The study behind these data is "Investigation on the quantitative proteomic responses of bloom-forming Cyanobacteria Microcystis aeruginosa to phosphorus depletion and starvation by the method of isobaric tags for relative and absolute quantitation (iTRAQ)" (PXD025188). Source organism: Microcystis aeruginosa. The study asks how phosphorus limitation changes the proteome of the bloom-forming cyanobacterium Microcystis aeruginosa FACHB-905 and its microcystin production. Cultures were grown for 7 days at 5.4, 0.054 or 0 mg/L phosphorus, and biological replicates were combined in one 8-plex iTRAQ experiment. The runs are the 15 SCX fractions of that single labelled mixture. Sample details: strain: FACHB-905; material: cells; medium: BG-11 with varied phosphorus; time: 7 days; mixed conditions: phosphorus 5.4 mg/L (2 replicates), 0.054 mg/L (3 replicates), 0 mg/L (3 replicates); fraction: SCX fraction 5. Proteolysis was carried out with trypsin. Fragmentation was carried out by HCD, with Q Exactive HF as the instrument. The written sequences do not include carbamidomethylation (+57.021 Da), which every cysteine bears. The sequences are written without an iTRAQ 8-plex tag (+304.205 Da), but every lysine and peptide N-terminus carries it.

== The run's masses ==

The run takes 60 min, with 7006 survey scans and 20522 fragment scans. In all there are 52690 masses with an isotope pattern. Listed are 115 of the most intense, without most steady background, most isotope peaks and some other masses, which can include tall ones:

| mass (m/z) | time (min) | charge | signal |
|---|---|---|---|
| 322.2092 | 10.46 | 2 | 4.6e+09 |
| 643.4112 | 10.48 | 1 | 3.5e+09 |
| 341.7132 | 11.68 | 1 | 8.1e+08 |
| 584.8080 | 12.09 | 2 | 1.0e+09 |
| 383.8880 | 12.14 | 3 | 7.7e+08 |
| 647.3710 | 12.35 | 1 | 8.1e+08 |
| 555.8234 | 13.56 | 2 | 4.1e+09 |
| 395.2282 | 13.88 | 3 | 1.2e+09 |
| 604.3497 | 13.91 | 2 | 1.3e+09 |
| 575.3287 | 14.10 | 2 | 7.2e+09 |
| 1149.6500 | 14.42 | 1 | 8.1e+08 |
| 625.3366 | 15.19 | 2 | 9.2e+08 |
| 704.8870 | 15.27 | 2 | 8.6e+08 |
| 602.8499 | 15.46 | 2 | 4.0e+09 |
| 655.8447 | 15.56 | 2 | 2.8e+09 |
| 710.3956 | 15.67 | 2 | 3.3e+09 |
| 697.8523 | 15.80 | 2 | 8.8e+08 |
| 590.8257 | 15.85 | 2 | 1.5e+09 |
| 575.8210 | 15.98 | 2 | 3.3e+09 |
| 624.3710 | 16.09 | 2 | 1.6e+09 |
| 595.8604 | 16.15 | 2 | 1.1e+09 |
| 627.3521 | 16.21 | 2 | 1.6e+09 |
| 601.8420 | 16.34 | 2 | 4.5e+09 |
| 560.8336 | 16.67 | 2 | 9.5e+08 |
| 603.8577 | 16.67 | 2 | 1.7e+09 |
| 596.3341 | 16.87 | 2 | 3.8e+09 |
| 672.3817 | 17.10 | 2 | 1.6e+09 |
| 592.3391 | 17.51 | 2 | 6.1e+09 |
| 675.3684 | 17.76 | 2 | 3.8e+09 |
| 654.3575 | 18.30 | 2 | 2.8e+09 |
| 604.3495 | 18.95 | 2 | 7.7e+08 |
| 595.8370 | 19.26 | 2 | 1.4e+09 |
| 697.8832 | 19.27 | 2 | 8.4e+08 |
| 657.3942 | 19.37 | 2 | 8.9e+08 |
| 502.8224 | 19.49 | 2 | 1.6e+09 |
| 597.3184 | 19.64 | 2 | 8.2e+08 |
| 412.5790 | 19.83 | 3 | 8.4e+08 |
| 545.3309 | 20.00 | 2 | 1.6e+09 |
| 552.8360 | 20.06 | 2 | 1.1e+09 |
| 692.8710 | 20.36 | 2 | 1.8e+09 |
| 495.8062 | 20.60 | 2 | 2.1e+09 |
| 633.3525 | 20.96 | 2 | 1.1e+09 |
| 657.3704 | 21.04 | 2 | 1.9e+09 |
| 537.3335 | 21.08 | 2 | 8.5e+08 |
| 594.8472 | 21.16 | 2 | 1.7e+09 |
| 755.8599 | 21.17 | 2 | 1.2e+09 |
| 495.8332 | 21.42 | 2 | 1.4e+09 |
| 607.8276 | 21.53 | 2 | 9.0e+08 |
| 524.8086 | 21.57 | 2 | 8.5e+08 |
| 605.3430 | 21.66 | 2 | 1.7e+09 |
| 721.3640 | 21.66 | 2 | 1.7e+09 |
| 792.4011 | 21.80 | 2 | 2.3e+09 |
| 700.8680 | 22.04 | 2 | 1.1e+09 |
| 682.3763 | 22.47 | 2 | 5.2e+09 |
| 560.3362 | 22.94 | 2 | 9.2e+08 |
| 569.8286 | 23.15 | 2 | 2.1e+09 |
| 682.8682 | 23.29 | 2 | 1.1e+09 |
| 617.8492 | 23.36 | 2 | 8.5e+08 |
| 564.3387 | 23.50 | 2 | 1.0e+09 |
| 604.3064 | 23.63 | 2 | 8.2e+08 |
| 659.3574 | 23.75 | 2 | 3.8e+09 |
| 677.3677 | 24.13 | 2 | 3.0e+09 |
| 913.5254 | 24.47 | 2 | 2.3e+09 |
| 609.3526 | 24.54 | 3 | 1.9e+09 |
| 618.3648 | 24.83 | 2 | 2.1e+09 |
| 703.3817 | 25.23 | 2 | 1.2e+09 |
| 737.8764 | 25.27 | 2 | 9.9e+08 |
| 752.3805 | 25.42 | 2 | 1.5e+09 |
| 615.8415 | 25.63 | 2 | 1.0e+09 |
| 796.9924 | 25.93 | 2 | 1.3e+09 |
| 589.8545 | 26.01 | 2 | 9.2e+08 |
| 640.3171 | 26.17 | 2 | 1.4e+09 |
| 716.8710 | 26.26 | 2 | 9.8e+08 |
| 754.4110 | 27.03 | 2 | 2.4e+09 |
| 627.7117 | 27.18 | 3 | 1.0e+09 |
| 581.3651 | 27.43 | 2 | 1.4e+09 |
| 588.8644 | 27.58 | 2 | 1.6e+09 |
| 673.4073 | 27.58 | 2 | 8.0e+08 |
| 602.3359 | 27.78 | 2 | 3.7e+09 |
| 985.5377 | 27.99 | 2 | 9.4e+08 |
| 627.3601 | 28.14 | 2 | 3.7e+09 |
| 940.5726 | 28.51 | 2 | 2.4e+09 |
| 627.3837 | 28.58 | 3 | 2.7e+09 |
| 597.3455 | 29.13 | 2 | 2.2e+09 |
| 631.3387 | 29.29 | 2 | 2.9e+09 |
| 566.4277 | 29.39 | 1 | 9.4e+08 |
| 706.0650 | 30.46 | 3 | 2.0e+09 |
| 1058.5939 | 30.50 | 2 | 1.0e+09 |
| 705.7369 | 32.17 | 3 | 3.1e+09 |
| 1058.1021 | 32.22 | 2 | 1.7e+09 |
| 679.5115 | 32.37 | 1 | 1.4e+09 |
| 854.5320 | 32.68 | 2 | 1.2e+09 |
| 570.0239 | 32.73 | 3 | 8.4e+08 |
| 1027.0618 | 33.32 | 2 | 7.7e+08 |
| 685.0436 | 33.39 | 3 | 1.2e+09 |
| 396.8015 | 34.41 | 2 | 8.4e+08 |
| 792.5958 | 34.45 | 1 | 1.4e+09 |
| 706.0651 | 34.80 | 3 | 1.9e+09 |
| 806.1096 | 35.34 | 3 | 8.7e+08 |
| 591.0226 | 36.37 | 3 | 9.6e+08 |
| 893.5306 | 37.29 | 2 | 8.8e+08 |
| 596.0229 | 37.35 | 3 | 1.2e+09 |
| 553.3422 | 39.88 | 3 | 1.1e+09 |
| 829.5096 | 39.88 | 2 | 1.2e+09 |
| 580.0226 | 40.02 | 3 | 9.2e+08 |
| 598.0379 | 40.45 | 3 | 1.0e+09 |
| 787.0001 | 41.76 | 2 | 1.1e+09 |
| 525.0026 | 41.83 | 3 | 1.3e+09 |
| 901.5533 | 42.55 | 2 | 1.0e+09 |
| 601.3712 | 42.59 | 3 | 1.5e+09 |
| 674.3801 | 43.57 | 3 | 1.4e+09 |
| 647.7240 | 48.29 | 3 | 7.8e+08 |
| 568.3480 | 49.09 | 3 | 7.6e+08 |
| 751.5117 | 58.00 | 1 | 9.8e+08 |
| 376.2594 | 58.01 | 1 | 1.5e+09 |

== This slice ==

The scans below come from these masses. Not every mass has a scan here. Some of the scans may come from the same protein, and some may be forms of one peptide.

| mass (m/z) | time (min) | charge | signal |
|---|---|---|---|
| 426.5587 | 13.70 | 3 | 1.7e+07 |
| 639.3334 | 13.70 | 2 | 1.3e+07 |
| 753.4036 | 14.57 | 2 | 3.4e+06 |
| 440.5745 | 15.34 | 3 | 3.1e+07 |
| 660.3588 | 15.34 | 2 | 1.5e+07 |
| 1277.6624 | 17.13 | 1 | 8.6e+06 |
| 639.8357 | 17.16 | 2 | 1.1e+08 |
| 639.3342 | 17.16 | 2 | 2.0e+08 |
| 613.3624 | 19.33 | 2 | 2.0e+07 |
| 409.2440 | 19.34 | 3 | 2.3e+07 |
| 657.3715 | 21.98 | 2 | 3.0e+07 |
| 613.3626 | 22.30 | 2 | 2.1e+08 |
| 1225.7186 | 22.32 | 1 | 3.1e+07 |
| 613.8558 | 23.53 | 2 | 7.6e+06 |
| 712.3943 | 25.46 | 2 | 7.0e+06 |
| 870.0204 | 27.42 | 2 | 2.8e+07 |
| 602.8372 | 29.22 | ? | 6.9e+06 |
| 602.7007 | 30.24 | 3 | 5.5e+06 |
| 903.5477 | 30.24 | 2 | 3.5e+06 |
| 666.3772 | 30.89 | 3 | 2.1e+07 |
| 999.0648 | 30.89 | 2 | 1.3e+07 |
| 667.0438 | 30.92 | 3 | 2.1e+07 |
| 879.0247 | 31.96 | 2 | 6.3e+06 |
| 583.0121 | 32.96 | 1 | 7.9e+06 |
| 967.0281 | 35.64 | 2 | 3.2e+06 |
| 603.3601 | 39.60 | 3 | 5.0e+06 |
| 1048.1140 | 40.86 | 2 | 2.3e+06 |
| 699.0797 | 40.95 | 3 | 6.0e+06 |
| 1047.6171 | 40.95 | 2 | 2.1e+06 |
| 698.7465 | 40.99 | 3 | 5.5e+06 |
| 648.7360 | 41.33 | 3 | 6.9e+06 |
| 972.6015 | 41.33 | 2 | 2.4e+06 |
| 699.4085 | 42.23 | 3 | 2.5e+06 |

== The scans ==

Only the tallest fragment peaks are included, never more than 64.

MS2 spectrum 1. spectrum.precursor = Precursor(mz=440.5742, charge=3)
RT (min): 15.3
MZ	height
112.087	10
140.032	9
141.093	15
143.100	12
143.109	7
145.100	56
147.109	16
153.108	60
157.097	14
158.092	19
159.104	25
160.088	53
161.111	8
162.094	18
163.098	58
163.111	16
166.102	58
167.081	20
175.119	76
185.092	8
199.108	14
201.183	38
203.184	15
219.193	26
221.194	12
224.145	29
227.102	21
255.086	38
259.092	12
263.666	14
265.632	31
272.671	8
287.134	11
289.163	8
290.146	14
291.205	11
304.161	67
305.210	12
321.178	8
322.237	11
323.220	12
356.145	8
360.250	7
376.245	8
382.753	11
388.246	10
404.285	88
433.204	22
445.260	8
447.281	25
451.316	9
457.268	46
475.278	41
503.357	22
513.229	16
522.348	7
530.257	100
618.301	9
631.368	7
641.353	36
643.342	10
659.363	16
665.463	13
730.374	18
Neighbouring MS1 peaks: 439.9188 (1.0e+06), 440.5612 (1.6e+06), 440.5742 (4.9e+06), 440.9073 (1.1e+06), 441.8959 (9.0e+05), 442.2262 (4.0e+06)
Sequence: TSPSLPEER
Confidence: 99%
Source protein: Sulfate adenylyltransferase (sat, B0JW81)
Explained peaks:
- 175.119: y1
- 304.161: y2
- 433.204: y3
- 530.257: y4
- 265.632: y4++
- 643.342: y5
- 730.374: y6
- 158.092: y1-NH3
- 287.134: y2-NH3
- 513.229: y4-NH3
- 475.278: b2-H2O
- 659.363: b4-H2O
- 356.145: int PEE
- 112.087: Imm-R-NH3

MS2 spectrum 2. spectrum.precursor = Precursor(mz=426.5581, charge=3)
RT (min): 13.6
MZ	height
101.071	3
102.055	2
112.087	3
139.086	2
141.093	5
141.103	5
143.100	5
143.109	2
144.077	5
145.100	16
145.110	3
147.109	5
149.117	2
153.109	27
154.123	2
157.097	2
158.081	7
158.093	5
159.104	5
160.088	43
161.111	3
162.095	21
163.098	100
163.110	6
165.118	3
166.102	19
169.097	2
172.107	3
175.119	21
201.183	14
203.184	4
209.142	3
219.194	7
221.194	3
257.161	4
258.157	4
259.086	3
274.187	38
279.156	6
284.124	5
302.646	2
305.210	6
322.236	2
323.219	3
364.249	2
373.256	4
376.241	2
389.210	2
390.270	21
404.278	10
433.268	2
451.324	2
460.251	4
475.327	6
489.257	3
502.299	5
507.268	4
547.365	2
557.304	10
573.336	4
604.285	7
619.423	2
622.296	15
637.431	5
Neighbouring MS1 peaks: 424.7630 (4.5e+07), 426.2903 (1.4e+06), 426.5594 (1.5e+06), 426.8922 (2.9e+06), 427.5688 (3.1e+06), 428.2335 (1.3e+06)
Sequence: SDDVPADVR
Confidence: 99%
Source protein: Sulfate adenylyltransferase (sat, B0JW81)
Explained peaks:
- 175.119: y1
- 274.187: y2
- 389.210: y3
- 460.251: y4
- 557.304: y5
- 279.156: y5++
- 507.268: b2
- 622.296: b3
- 158.093: y1-NH3
- 257.161: y2-NH3
- 489.257: b2-H2O
- 604.285: b3-H2O
- 364.249: a1
- 284.124: int PAD
- 112.087: Imm-R-NH3
- 305.210: cleaved tag

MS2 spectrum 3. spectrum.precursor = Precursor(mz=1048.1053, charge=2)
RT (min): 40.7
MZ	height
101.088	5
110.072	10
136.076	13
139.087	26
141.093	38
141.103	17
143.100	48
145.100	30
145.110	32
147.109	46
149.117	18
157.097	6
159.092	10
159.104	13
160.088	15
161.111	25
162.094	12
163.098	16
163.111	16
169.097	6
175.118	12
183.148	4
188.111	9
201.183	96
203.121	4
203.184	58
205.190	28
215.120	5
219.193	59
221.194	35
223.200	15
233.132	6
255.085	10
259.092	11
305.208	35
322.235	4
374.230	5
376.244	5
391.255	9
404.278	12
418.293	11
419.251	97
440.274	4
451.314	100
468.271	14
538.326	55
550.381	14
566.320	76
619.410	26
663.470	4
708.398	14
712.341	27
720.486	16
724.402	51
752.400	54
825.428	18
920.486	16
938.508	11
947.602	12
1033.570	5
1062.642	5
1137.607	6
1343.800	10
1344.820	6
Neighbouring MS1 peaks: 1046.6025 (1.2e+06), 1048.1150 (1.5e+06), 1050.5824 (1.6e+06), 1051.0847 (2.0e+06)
Sequence: NFWPAIN(+0.98)NIGLVK
Confidence: 90%
Also possible: NFWPAINN(+0.98)IGLVK - 5%
The peaks do not settle the modification site.
Source protein: Tetratricopeptide repeat protein (MAE_31180, B0JL01)
Explained peaks (best match):
- 451.314: y1
- 550.381: y2
- 663.470: y3
- 720.486: y4
- 947.602: y6
- 1062.642: y7
- 1343.800: y10
- 419.251: b1
- 566.320: b2
- 752.400: b3
- 920.486: b5
- 1033.570: b6
- 391.255: a1
- 538.326: a2
- 724.402: a3
- 159.092: Imm-W
- 305.208: cleaved tag

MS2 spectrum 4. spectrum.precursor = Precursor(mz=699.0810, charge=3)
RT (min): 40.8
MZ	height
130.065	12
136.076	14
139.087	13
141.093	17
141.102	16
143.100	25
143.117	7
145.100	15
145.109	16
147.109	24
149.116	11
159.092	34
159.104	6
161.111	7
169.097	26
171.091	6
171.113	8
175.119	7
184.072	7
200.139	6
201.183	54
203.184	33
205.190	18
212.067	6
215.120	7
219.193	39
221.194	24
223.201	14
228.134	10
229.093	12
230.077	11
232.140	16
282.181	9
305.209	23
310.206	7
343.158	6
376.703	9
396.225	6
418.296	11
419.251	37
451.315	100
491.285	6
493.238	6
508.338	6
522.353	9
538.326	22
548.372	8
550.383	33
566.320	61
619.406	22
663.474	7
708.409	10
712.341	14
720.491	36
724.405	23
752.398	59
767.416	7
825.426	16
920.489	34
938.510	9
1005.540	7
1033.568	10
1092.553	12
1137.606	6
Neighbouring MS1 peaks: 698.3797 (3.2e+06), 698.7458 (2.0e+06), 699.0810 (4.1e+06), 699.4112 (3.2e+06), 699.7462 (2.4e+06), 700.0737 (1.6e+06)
Sequence: NFWPAINNIGLVK isolated at M+1
Confidence: 95%
Source protein: Tetratricopeptide repeat protein (MAE_31180, B0JL01)
Explained peaks:
- 451.315: y1
- 550.383: y2
- 663.474: y3
- 720.491: y4
- 419.251: b1
- 566.320: b2
- 752.398: b3
- 920.489: b5
- 1033.568: b6
- 538.326: a2
- 724.405: a3
- 282.181: int PAI
- 159.092: Imm-W
- 305.209: cleaved tag

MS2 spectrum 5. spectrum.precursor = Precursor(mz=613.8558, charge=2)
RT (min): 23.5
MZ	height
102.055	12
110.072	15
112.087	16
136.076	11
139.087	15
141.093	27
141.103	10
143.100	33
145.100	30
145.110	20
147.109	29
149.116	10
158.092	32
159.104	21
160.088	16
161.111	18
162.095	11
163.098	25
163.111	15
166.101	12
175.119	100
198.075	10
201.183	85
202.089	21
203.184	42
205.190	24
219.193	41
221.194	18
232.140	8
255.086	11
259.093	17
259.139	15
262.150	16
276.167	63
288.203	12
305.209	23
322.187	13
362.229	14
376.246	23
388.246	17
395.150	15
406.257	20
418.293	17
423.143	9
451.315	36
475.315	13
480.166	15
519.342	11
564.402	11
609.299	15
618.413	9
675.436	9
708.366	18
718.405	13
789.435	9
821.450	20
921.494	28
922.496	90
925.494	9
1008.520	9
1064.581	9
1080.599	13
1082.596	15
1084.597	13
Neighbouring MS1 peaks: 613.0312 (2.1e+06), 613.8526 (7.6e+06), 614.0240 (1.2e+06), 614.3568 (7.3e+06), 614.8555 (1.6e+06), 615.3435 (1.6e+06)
Sequence: TIVGFQ(+0.98)TR
Confidence: 99%
Source protein: Sulfate adenylyltransferase (sat, B0JW81)
Explained peaks:
- 175.119: y1
- 276.167: y2
- 609.299: y5
- 708.366: y6
- 821.450: y7
- 406.257: b1
- 519.342: b2
- 618.413: b3
- 675.436: b4
- 158.092: y1-NH3
- 259.139: y2-NH3
- 112.087: Imm-R-NH3

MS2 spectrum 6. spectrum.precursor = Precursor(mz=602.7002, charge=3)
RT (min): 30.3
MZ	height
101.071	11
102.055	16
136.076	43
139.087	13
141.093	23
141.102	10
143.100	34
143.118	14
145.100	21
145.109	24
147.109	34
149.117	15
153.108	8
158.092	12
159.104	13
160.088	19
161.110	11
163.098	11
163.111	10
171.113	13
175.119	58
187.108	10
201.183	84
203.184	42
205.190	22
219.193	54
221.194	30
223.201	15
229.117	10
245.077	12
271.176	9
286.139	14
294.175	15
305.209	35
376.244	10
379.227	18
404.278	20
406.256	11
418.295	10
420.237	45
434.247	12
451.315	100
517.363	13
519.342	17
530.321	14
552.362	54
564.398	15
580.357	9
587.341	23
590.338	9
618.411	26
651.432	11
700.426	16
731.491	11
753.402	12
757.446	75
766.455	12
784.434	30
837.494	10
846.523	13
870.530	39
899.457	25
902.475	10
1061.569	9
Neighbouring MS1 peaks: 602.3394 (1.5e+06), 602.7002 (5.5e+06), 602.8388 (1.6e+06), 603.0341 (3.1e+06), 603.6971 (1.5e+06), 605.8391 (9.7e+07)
Sequence: PQGLGIVADVTK
Confidence: 99%
Source protein: PHA-specific acetoacetyl-CoA reductase (phaB, B0JWU0)
Explained peaks:
- 451.315: y1
- 552.362: y2
- 651.432: y3
- 766.455: y4
- 837.494: y5
- 530.321: b2
- 587.341: b3
- 700.426: b4
- 757.446: b5
- 870.530: b6
- 286.139: int VAD
- 101.071: Imm-Q
- 305.209: cleaved tag

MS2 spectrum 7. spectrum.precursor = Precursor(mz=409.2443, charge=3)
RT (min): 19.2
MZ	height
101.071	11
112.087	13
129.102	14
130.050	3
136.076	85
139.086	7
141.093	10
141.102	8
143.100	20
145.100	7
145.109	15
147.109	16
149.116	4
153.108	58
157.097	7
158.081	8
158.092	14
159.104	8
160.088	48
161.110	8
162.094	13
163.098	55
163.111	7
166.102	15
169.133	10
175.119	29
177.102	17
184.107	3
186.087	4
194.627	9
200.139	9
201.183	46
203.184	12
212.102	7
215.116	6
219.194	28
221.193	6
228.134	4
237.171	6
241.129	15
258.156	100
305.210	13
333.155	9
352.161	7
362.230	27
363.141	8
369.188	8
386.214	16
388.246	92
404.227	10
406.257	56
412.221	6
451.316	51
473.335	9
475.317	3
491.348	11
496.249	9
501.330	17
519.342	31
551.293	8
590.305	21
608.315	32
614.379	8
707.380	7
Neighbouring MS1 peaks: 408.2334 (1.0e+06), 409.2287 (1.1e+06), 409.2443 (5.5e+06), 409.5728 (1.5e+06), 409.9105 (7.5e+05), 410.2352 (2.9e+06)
Compared with scan 5, the neutral mass is about 0.99 Da lighter. The peaks in common include that scan's b1, b2 and y1. Moved by the same mass: scan 5's y5 to 608.315, y6 to 707.380.
Sequence: TIVGFQTR
Confidence: 99%
Source protein: Sulfate adenylyltransferase (sat, B0JW81)
Explained peaks:
- 175.119: y1
- 404.227: y3
- 551.293: y4
- 608.315: y5
- 707.380: y6
- 406.257: b1
- 519.342: b2
- 158.092: y1-NH3
- 258.156: y2-H2O
- 386.214: y3-H2O
- 590.305: y5-H2O
- 501.330: b2-H2O
- 491.348: a2
- 333.155: int GFQ
- 101.071: Imm-Q
- 112.087: Imm-R-NH3
- 305.210: cleaved tag

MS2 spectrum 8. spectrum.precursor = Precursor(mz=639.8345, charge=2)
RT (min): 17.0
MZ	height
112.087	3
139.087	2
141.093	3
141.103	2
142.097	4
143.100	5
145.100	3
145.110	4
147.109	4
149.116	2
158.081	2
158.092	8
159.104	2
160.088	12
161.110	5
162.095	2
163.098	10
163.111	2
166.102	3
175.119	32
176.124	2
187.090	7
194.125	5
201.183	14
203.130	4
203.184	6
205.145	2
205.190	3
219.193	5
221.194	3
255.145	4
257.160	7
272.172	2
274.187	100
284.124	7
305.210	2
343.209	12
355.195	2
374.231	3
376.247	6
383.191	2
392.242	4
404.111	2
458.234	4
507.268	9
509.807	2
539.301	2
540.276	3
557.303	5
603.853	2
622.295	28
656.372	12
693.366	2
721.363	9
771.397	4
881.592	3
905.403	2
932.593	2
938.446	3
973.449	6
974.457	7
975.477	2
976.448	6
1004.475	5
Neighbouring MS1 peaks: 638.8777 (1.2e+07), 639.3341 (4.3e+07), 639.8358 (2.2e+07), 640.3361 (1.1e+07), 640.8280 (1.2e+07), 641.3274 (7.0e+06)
Sequence: SDDVPADVR isolated at M+1
Confidence: 99%
Source protein: Sulfate adenylyltransferase (sat, B0JW81)
Explained peaks:
- 175.119: y1
- 274.187: y2
- 557.303: y5
- 656.372: y6
- 771.397: y7
- 392.242: b1
- 507.268: b2
- 622.295: b3
- 721.363: b4
- 1004.475: b7
- 158.092: y1-NH3
- 257.160: y2-NH3
- 539.301: y5-H2O
- 540.276: y5-NH3
- 693.366: a4
- 284.124: int PAD
- 383.191: int DVPA
- 112.087: Imm-R-NH3
- 305.210: cleaved tag
- 176.124: y1 13C

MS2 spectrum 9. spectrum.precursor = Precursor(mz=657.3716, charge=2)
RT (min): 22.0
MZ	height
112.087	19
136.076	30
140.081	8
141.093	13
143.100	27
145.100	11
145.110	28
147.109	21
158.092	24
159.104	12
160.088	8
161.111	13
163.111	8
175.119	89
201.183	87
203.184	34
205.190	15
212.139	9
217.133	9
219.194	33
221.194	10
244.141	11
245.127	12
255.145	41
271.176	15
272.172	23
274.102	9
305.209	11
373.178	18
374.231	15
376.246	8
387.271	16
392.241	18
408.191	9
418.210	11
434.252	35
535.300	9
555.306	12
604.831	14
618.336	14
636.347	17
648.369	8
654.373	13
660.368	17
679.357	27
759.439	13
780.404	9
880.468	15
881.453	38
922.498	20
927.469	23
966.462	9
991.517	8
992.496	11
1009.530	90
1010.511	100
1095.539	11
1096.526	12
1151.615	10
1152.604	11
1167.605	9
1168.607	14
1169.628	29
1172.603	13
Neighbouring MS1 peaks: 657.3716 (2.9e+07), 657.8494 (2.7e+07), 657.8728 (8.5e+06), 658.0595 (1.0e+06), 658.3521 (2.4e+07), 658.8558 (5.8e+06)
Sequence: SYVSGEVLR
Confidence: 99%
Source protein: PHA-specific acetoacetyl-CoA reductase (phaB, B0JWU0)
Explained peaks:
- 175.119: y1
- 387.271: y3
- 660.368: y6
- 759.439: y7
- 922.498: y8
- 392.241: b1
- 555.306: b2
- 654.373: b3
- 927.469: b6
- 158.092: y1-NH3
- 271.176: y2-NH3
- 648.369: prec-H2O++
- 274.102: int SGE
- 112.087: Imm-R-NH3
- 136.076: Imm-Y

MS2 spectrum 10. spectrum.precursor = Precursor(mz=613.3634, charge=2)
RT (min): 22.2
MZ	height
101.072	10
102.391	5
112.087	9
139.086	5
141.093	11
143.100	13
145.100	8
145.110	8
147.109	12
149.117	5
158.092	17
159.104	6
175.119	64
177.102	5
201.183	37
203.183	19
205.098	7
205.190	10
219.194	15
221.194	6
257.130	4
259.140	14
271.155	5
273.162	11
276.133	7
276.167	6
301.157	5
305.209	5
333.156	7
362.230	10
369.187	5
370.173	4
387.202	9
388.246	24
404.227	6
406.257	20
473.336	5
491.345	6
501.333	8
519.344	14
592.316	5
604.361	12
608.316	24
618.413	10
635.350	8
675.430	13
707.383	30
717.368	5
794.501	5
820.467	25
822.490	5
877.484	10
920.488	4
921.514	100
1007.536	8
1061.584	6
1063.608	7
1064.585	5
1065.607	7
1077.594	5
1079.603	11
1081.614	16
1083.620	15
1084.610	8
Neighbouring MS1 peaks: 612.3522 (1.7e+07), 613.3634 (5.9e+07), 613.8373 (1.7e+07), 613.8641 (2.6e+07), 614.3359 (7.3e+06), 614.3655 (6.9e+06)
Same neutral mass as scan 7, in a different charge state, but 3 min later. Recurring here: scan 7's b1, b2, y1, y3, y5 and y6.
Sequence: TIVGFQTR
Confidence: 99%
Source protein: Sulfate adenylyltransferase (sat, B0JW81)
Explained peaks:
- 175.119: y1
- 276.167: y2
- 404.227: y3
- 608.316: y5
- 707.383: y6
- 820.467: y7
- 406.257: b1
- 519.344: b2
- 618.413: b3
- 675.430: b4
- 158.092: y1-NH3
- 259.140: y2-NH3
- 387.202: y3-NH3
- 501.333: b2-H2O
- 491.345: a2
- 604.361: prec-H2O++
- 333.156: int GFQ
- 101.072: Imm-Q
- 112.087: Imm-R-NH3

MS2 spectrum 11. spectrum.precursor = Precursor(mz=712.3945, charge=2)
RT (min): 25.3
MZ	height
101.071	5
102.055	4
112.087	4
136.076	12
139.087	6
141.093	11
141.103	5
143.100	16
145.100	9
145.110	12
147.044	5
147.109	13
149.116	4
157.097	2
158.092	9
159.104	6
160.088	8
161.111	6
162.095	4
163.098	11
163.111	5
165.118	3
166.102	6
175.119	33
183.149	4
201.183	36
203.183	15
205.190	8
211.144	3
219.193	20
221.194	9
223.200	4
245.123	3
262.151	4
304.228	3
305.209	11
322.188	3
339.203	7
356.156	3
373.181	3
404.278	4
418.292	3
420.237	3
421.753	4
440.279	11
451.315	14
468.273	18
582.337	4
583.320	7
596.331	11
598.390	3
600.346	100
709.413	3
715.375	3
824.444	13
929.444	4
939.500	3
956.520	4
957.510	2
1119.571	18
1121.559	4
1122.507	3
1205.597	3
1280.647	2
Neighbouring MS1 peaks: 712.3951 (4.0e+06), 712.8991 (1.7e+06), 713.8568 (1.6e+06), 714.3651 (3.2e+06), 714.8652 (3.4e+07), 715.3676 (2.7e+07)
Sequence: YQIDPLQSR
Confidence: 99%
Source protein: Sulfate adenylyltransferase (sat, B0JW81)
Explained peaks:
- 175.119: y1
- 262.151: y2
- 600.346: y5
- 715.375: y6
- 956.520: y8
- 468.273: b1
- 596.331: b2
- 709.413: b3
- 824.444: b4
- 158.092: y1-NH3
- 245.123: y2-NH3
- 373.181: y3-NH3
- 582.337: y5-H2O
- 583.320: y5-NH3
- 939.500: y8-NH3
- 440.279: a1
- 183.149: int PL-CO
- 211.144: int PL
- 339.203: int PLQ
- 101.071: Imm-Q
- 112.087: Imm-R-NH3
- 136.076: Imm-Y

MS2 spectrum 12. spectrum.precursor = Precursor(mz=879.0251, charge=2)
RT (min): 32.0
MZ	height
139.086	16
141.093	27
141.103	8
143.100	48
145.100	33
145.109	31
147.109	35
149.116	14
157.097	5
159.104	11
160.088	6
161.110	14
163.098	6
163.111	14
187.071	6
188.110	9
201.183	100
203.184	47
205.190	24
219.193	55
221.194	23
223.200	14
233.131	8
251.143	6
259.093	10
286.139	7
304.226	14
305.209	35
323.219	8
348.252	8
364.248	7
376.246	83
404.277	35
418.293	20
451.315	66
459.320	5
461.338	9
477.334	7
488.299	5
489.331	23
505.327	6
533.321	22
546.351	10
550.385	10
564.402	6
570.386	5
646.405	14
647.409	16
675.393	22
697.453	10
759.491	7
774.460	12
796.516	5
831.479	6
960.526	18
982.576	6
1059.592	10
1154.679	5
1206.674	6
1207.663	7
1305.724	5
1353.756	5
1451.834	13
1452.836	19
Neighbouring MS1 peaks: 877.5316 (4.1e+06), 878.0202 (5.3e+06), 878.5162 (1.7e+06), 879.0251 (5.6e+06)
Sequence: AIGEVGEVFVK isolated at M+1
Confidence: 99%
Source protein: McyB protein (mcyB, B0JPV4)
Explained peaks:
- 451.315: y1
- 550.385: y2
- 697.453: y3
- 796.516: y4
- 982.576: y6
- 376.246: b1
- 489.331: b2
- 546.351: b3
- 675.393: b4
- 774.460: b5
- 831.479: b6
- 960.526: b7
- 1059.592: b8
- 1206.674: b9
- 1305.724: b10
- 348.252: a1
- 461.338: a2
- 286.139: int GEV
- 305.209: cleaved tag

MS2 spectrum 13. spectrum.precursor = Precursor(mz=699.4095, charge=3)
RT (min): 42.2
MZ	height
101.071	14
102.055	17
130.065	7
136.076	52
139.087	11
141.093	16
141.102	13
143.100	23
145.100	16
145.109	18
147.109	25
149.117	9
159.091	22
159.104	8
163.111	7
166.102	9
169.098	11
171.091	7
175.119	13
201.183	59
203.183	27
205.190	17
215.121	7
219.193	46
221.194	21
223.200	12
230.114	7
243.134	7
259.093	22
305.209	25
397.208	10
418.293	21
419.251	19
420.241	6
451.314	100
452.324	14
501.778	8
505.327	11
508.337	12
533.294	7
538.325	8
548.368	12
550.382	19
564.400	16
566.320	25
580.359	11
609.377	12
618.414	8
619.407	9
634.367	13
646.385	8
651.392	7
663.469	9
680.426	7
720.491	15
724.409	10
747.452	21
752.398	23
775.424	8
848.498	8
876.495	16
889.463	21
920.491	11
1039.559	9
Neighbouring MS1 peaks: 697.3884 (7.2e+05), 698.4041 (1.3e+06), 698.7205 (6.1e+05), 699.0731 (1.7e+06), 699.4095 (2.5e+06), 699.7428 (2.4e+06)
Sequence: NFWPAIN(+0.98)NIGLVK isolated at M+1
Confidence: 50%
Also possible: NFWPAINN(+0.98)IGLVK isolated at M+1 - 35%; none of these - 15%
Source protein: Tetratricopeptide repeat protein (MAE_31180, B0JL01)
Explained peaks (best match):
- 451.314: y1
- 550.382: y2
- 663.469: y3
- 720.491: y4
- 419.251: b1
- 566.320: b2
- 752.398: b3
- 920.491: b5
- 538.325: a2
- 724.409: a3
- 397.208: int PAIN(+0.98)
- 159.091: Imm-W
- 305.209: cleaved tag

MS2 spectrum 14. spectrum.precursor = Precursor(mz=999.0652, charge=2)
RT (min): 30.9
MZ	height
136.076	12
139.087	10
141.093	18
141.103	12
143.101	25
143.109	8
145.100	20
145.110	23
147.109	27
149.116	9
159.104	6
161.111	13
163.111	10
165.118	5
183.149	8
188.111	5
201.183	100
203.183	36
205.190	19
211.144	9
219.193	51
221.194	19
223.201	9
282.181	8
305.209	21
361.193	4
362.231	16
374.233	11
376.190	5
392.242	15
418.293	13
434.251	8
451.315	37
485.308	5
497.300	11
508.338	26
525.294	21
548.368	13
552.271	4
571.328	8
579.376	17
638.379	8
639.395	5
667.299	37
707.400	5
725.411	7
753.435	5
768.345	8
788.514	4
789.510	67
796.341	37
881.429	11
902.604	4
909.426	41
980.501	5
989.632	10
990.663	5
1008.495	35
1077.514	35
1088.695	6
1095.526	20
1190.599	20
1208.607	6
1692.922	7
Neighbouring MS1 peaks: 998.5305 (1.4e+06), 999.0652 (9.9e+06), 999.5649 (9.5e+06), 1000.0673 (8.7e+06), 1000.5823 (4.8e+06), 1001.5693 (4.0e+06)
Sequence: SCDELVSIPLAGK
Confidence: 99%
Source protein: Probable tRNA/rRNA methyltransferase (MAE_28400, B0JJM0)
Explained peaks:
- 451.315: y1
- 508.338: y2
- 579.376: y3
- 789.510: y5
- 902.604: y6
- 989.632: y7
- 1088.695: y8
- 392.242: b1
- 552.271: b2
- 667.299: b3
- 796.341: b4
- 909.426: b5
- 1008.495: b6
- 1095.526: b7
- 1208.607: b8
- 1077.514: b7-H2O
- 1190.599: b8-H2O
- 768.345: a4
- 881.429: a5
- 980.501: a6
- 282.181: int PLA
- 305.209: cleaved tag

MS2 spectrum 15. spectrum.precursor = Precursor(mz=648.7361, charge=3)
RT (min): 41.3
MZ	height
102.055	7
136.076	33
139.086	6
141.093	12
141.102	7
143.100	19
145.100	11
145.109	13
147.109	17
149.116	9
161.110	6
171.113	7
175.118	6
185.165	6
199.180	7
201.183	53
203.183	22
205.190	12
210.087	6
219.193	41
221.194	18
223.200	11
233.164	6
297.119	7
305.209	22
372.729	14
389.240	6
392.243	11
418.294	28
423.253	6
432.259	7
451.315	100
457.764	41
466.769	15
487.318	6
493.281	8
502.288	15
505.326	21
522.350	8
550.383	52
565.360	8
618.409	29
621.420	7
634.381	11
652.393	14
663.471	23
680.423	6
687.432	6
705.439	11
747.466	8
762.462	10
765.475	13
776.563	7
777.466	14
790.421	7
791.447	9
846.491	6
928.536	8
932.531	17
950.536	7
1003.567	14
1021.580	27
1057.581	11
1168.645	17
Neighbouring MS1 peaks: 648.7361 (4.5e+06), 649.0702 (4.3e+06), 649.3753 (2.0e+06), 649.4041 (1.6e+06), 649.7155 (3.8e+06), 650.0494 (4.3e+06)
Sequence: SLLSGTSAFLLVK
Confidence: 99%
Source protein: Large ribosomal subunit protein uL10 (rplJ, B0JTA6)
Explained peaks:
- 451.315: y1
- 550.383: y2
- 663.471: y3
- 392.243: b1
- 505.326: b2
- 618.409: b3
- 705.439: b4
- 762.462: b5
- 950.536: b7
- 1021.580: b8
- 1168.645: b9
- 487.318: b2-H2O
- 687.432: b4-H2O
- 932.531: b7-H2O
- 1003.567: b8-H2O
- 305.209: cleaved tag

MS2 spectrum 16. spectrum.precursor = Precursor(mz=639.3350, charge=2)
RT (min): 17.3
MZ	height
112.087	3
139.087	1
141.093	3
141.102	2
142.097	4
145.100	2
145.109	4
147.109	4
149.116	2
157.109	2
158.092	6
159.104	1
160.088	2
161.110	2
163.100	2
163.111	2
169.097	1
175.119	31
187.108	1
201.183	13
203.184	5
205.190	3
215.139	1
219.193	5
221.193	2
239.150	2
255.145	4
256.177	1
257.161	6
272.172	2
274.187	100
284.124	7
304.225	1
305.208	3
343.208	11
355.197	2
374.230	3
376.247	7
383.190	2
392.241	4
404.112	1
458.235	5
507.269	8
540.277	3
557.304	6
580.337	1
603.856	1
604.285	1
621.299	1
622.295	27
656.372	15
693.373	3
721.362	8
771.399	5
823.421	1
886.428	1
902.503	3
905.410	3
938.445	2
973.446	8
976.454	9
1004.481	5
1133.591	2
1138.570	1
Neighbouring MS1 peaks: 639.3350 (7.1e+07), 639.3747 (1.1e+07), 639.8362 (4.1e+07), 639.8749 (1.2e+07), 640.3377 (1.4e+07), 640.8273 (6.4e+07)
The same neutral mass as scan 2, at another charge, but 4 min later. Recurring here: that scan's b2, b3, y1, y2 and y5.
Sequence: SDDVPADVR
Confidence: 99%
Source protein: Sulfate adenylyltransferase (sat, B0JW81)
Explained peaks:
- 175.119: y1
- 274.187: y2
- 557.304: y5
- 656.372: y6
- 771.399: y7
- 886.428: y8
- 392.241: b1
- 507.269: b2
- 622.295: b3
- 721.362: b4
- 1004.481: b7
- 157.109: y1-H2O
- 158.092: y1-NH3
- 256.177: y2-H2O
- 257.161: y2-NH3
- 540.277: y5-NH3
- 604.285: b3-H2O
- 693.373: a4
- 141.102: int PA-CO
- 169.097: int PA
- 284.124: int PAD
- 383.190: int DVPA
- 112.087: Imm-R-NH3

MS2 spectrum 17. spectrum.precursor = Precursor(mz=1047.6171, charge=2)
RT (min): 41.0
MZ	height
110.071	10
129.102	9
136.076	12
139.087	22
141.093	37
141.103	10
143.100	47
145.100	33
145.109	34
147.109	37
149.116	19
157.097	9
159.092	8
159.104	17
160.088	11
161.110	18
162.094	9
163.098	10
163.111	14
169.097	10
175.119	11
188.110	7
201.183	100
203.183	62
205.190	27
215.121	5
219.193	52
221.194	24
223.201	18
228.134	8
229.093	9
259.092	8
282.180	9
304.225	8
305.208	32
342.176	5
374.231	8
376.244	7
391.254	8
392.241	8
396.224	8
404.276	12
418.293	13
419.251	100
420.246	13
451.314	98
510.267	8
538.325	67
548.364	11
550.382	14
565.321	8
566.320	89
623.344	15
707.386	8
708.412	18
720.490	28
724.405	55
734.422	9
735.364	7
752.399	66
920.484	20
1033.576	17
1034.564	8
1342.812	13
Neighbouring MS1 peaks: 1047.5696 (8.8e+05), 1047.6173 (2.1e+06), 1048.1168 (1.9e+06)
Compared with scan 3, this peptide measures about 0.98 Da lighter. Shared peaks include that scan's b1, b2, b3, b5, b6, y1, y2 and y4. Shifted by that mass: that scan's y10 to 1342.812.
Sequence: NFWPAINNIGLVK
Confidence: 99%
Source protein: Tetratricopeptide repeat protein (MAE_31180, B0JL01)
Explained peaks:
- 451.314: y1
- 550.382: y2
- 720.490: y4
- 1342.812: y10
- 419.251: b1
- 566.320: b2
- 752.399: b3
- 920.484: b5
- 1033.576: b6
- 735.364: b3-NH3
- 391.254: a1
- 538.325: a2
- 724.405: a3
- 282.180: int PAI
- 342.176: int INN
- 396.224: int PAIN
- 510.267: int PAINN
- 623.344: int PAINNI
- 159.092: Imm-W
- 305.208: cleaved tag

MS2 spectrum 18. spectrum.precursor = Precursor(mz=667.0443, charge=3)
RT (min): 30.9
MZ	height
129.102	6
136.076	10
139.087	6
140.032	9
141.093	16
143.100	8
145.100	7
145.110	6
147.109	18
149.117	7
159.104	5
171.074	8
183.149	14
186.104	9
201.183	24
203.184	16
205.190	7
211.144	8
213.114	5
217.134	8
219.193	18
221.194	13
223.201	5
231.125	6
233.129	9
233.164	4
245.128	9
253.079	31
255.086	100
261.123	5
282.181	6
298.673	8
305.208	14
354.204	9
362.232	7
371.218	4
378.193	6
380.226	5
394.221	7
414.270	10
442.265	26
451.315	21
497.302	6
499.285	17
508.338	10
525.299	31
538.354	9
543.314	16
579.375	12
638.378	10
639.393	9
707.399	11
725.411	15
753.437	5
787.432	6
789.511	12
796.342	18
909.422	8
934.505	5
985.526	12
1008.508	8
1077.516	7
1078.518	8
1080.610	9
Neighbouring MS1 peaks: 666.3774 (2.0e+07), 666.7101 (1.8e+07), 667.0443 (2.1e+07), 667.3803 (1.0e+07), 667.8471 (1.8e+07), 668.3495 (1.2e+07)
Sequence: SCDELVSIPLAGK isolated at M+2
Confidence: 90%
Source protein: Probable tRNA/rRNA methyltransferase (MAE_28400, B0JJM0)
Explained peaks:
- 451.315: y1
- 508.338: y2
- 579.375: y3
- 789.511: y5
- 796.342: b4
- 909.422: b5
- 1077.516: b7-H2O
- 1078.518: b7-H2O 13C

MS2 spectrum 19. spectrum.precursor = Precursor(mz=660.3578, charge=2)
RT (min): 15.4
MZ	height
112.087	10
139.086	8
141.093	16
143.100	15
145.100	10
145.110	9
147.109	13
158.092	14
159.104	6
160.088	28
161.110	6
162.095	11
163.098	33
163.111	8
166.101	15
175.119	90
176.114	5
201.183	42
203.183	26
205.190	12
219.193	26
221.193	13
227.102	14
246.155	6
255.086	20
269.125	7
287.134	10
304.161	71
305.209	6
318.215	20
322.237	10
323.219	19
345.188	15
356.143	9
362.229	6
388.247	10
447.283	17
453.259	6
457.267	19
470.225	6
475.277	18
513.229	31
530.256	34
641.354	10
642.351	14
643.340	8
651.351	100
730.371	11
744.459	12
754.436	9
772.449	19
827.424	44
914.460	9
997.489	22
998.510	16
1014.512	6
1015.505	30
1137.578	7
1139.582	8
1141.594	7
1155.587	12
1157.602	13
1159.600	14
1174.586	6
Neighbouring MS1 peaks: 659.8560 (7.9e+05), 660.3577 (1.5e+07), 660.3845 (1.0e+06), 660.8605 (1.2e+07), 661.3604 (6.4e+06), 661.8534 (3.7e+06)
The same neutral mass as scan 1, at another charge and at about the same time. The peaks in common include scan 1's y1, y2, y4, y5 and y6.
Sequence: TSPSLPEER
Confidence: 99%
Source protein: Sulfate adenylyltransferase (sat, B0JW81)
Explained peaks:
- 175.119: y1
- 304.161: y2
- 530.256: y4
- 643.340: y5
- 730.371: y6
- 827.424: y7
- 914.460: y8
- 158.092: y1-NH3
- 287.134: y2-NH3
- 513.229: y4-NH3
- 475.277: b2-H2O
- 772.449: b5-H2O
- 651.351: prec-H2O++
- 227.102: int PE
- 356.143: int PEE
- 112.087: Imm-R-NH3

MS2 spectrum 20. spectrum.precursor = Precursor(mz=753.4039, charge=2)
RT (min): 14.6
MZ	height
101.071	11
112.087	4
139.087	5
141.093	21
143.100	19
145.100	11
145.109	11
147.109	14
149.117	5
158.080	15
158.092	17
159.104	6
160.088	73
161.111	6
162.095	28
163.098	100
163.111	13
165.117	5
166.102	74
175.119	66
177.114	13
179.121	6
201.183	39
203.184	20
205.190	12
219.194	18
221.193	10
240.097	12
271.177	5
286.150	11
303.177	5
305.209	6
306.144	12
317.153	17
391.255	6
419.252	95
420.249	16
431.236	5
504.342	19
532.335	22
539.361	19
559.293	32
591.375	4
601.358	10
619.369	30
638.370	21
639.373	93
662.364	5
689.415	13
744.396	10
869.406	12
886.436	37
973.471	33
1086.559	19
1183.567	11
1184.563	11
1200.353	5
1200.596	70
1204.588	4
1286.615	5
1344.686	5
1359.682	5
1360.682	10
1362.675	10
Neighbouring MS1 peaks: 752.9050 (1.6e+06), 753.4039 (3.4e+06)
Sequence: NLSPTEQQQR isolated at M+1
Confidence: 99%
Source protein: McyB protein (mcyB, B0JPV4)
Explained peaks:
- 175.119: y1
- 303.177: y2
- 431.236: y3
- 559.293: y4
- 886.436: y7
- 973.471: y8
- 1086.559: y9
- 419.252: b1
- 532.335: b2
- 619.369: b3
- 158.092: y1-NH3
- 286.150: y2-NH3
- 869.406: y7-NH3
- 601.358: b3-H2O
- 391.255: a1
- 504.342: a2
- 591.375: a3
- 744.396: prec-NH3++
- 101.071: Imm-Q
- 112.087: Imm-R-NH3

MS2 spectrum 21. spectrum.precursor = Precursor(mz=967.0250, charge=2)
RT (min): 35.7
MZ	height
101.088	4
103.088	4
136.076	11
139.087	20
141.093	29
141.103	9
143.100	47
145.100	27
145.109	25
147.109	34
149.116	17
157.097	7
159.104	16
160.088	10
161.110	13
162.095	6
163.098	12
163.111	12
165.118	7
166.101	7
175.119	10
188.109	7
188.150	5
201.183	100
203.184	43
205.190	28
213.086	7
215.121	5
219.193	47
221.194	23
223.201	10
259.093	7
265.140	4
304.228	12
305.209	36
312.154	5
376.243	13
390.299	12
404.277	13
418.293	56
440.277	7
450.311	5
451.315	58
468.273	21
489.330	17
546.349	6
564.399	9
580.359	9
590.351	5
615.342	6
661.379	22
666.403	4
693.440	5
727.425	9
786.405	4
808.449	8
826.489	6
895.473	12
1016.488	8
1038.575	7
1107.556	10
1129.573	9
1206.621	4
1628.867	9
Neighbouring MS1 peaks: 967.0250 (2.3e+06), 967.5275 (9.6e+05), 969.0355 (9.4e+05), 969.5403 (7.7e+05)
Sequence: IAGDFSPDVFEK
Confidence: 99%
Source protein: McyB protein (mcyB, B0JPV4)
Explained peaks:
- 451.315: y1
- 580.359: y2
- 727.425: y3
- 826.489: y4
- 1038.575: y6
- 418.293: b1
- 489.330: b2
- 546.349: b3
- 661.379: b4
- 808.449: b5
- 895.473: b6
- 1107.556: b8
- 1206.621: b9
- 390.299: a1
- 312.154: int PDV
- 305.209: cleaved tag

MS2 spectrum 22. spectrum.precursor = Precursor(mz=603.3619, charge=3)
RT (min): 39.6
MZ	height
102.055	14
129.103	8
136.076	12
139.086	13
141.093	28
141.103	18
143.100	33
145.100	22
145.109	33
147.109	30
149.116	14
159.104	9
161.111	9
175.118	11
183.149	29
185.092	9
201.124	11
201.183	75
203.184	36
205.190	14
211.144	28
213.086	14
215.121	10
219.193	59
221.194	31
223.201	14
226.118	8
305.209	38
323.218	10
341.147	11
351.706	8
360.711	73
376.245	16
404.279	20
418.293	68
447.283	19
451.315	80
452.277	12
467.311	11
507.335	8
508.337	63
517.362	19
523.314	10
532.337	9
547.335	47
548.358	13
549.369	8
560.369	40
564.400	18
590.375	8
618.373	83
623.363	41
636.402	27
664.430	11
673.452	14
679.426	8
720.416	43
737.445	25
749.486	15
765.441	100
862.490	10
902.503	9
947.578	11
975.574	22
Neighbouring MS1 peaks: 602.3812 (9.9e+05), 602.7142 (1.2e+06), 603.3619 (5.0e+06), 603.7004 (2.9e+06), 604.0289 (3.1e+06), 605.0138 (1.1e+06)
Sequence: LEAFPLLPN(+0.98)GK
Confidence: 90%
Source protein: McyB protein (mcyB, B0JPV4)
Explained peaks:
- 451.315: y1
- 508.337: y2
- 623.363: y3
- 720.416: y4
- 360.711: y4++
- 418.293: b1
- 547.335: b2
- 618.373: b3
- 765.441: b4
- 862.490: b5
- 975.574: b6
- 590.375: a3
- 737.445: a4
- 947.578: a6
- 102.055: Imm-E
- 305.209: cleaved tag

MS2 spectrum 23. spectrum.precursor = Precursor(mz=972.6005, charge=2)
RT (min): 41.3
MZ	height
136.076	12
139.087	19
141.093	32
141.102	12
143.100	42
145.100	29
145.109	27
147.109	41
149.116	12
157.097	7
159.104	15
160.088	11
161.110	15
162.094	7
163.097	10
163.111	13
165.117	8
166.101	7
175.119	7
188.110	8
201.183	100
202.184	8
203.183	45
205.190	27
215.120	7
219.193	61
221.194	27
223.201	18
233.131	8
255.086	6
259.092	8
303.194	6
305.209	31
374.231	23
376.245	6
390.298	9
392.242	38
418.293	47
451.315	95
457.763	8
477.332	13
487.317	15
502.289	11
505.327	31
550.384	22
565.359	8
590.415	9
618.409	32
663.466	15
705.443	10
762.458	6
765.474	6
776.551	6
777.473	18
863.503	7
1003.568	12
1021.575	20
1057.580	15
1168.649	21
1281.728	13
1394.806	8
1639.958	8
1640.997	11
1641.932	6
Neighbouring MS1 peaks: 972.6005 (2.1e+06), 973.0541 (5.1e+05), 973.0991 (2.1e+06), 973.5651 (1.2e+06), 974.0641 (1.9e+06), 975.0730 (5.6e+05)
The same neutral mass as scan 15, in a different charge state and at about the same time. Recurring here: scan 15's b3, b4, b5, b8, b9, y1, y2 and y3.
Sequence: SLLSGTSAFLLVK
Confidence: 99%
Source protein: Large ribosomal subunit protein uL10 (rplJ, B0JTA6)
Explained peaks:
- 451.315: y1
- 550.384: y2
- 663.466: y3
- 776.551: y4
- 392.242: b1
- 505.327: b2
- 618.409: b3
- 705.443: b4
- 762.458: b5
- 863.503: b6
- 1021.575: b8
- 1168.649: b9
- 1281.728: b10
- 1394.806: b11
- 487.317: b2-H2O
- 1003.568: b8-H2O
- 477.332: a2
- 590.415: a3
- 305.209: cleaved tag

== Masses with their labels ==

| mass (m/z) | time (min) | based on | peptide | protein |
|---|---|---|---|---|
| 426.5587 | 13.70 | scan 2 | SDDVPADVR | sat |
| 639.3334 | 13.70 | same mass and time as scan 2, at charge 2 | SDDVPADVR | sat |
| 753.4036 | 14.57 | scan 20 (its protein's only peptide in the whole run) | NLSPTEQQQR isolated at M+1 | mcyB (rests on one peptide) |
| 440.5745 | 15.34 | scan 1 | TSPSLPEER | sat |
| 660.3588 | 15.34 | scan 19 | TSPSLPEER | sat |
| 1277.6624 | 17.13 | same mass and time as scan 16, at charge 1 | SDDVPADVR | sat |
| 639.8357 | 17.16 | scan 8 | SDDVPADVR isolated at M+1 | sat |
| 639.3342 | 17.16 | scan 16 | SDDVPADVR | sat |
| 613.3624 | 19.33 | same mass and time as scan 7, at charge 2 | TIVGFQTR | sat |
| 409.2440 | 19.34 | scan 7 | TIVGFQTR | sat |
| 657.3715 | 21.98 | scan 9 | SYVSGEVLR | phaB |
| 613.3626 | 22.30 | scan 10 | TIVGFQTR | sat |
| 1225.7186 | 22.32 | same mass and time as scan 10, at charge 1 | TIVGFQTR | sat |
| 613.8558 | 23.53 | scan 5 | TIVGFQ(+0.98)TR | sat |
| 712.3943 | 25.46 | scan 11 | YQIDPLQSR | sat |
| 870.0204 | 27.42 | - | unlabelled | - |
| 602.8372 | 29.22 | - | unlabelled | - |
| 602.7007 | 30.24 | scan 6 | PQGLGIVADVTK | phaB |
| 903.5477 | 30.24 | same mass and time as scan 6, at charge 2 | PQGLGIVADVTK | phaB |
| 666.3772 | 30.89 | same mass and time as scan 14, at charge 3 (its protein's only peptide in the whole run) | SCDELVSIPLAGK | Probable tRNA/rRNA methyltransferase (B0JJM0) (rests on one peptide) |
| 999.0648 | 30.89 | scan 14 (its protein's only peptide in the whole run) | SCDELVSIPLAGK | Probable tRNA/rRNA methyltransferase (B0JJM0) (rests on one peptide) |
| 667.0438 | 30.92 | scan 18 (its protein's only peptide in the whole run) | SCDELVSIPLAGK isolated at M+2 | Probable tRNA/rRNA methyltransferase (B0JJM0) (rests on one peptide) |
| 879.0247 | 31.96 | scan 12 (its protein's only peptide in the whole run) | AIGEVGEVFVK isolated at M+1 | mcyB (rests on one peptide) |
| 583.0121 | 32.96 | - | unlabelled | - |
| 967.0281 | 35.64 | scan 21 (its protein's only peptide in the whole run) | IAGDFSPDVFEK | mcyB (rests on one peptide) |
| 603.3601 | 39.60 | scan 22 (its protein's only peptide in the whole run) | LEAFPLLPN(+0.98)GK | mcyB (rests on one peptide) |
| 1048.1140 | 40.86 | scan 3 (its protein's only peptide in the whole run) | NFWPAIN(+0.98)NIGLVK (site uncertain) | Tetratricopeptide repeat protein (B0JL01) (rests on one peptide) |
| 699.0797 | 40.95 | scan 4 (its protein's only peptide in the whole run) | NFWPAINNIGLVK isolated at M+1 | Tetratricopeptide repeat protein (B0JL01) (rests on one peptide) |
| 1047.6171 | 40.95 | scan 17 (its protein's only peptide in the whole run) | NFWPAINNIGLVK | Tetratricopeptide repeat protein (B0JL01) (rests on one peptide) |
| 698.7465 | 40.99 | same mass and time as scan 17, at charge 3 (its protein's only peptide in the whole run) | NFWPAINNIGLVK | Tetratricopeptide repeat protein (B0JL01) (rests on one peptide) |
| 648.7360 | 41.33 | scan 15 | SLLSGTSAFLLVK | rplJ |
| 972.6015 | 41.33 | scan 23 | SLLSGTSAFLLVK | rplJ |
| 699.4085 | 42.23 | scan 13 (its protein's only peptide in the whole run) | NFWPAIN(+0.98)NIGLVK isolated at M+1 (uncertain) | Tetratricopeptide repeat protein (B0JL01) (rests on one peptide) |

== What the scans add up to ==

- Scans 1, 2, 5, 7, 8, 10, 11, 16 and 19: 4 peptides of Sulfate adenylyltransferase (sat, B0JW81). These scans cover residues 175-183, 193-200, 232-240 and 343-351 of its 389 residues.
- Scans 6 and 9: 2 peptides of PHA-specific acetoacetyl-CoA reductase (phaB, B0JWU0). These scans cover residues 45-56 and 223-231 of its 238 residues.
- Scans 12, 20, 21 and 22: 4 peptides of McyB protein (mcyB, B0JPV4). These scans cover residues 100-109, 1095-1106, 1879-1889 and 2018-2028 of its 2126 residues.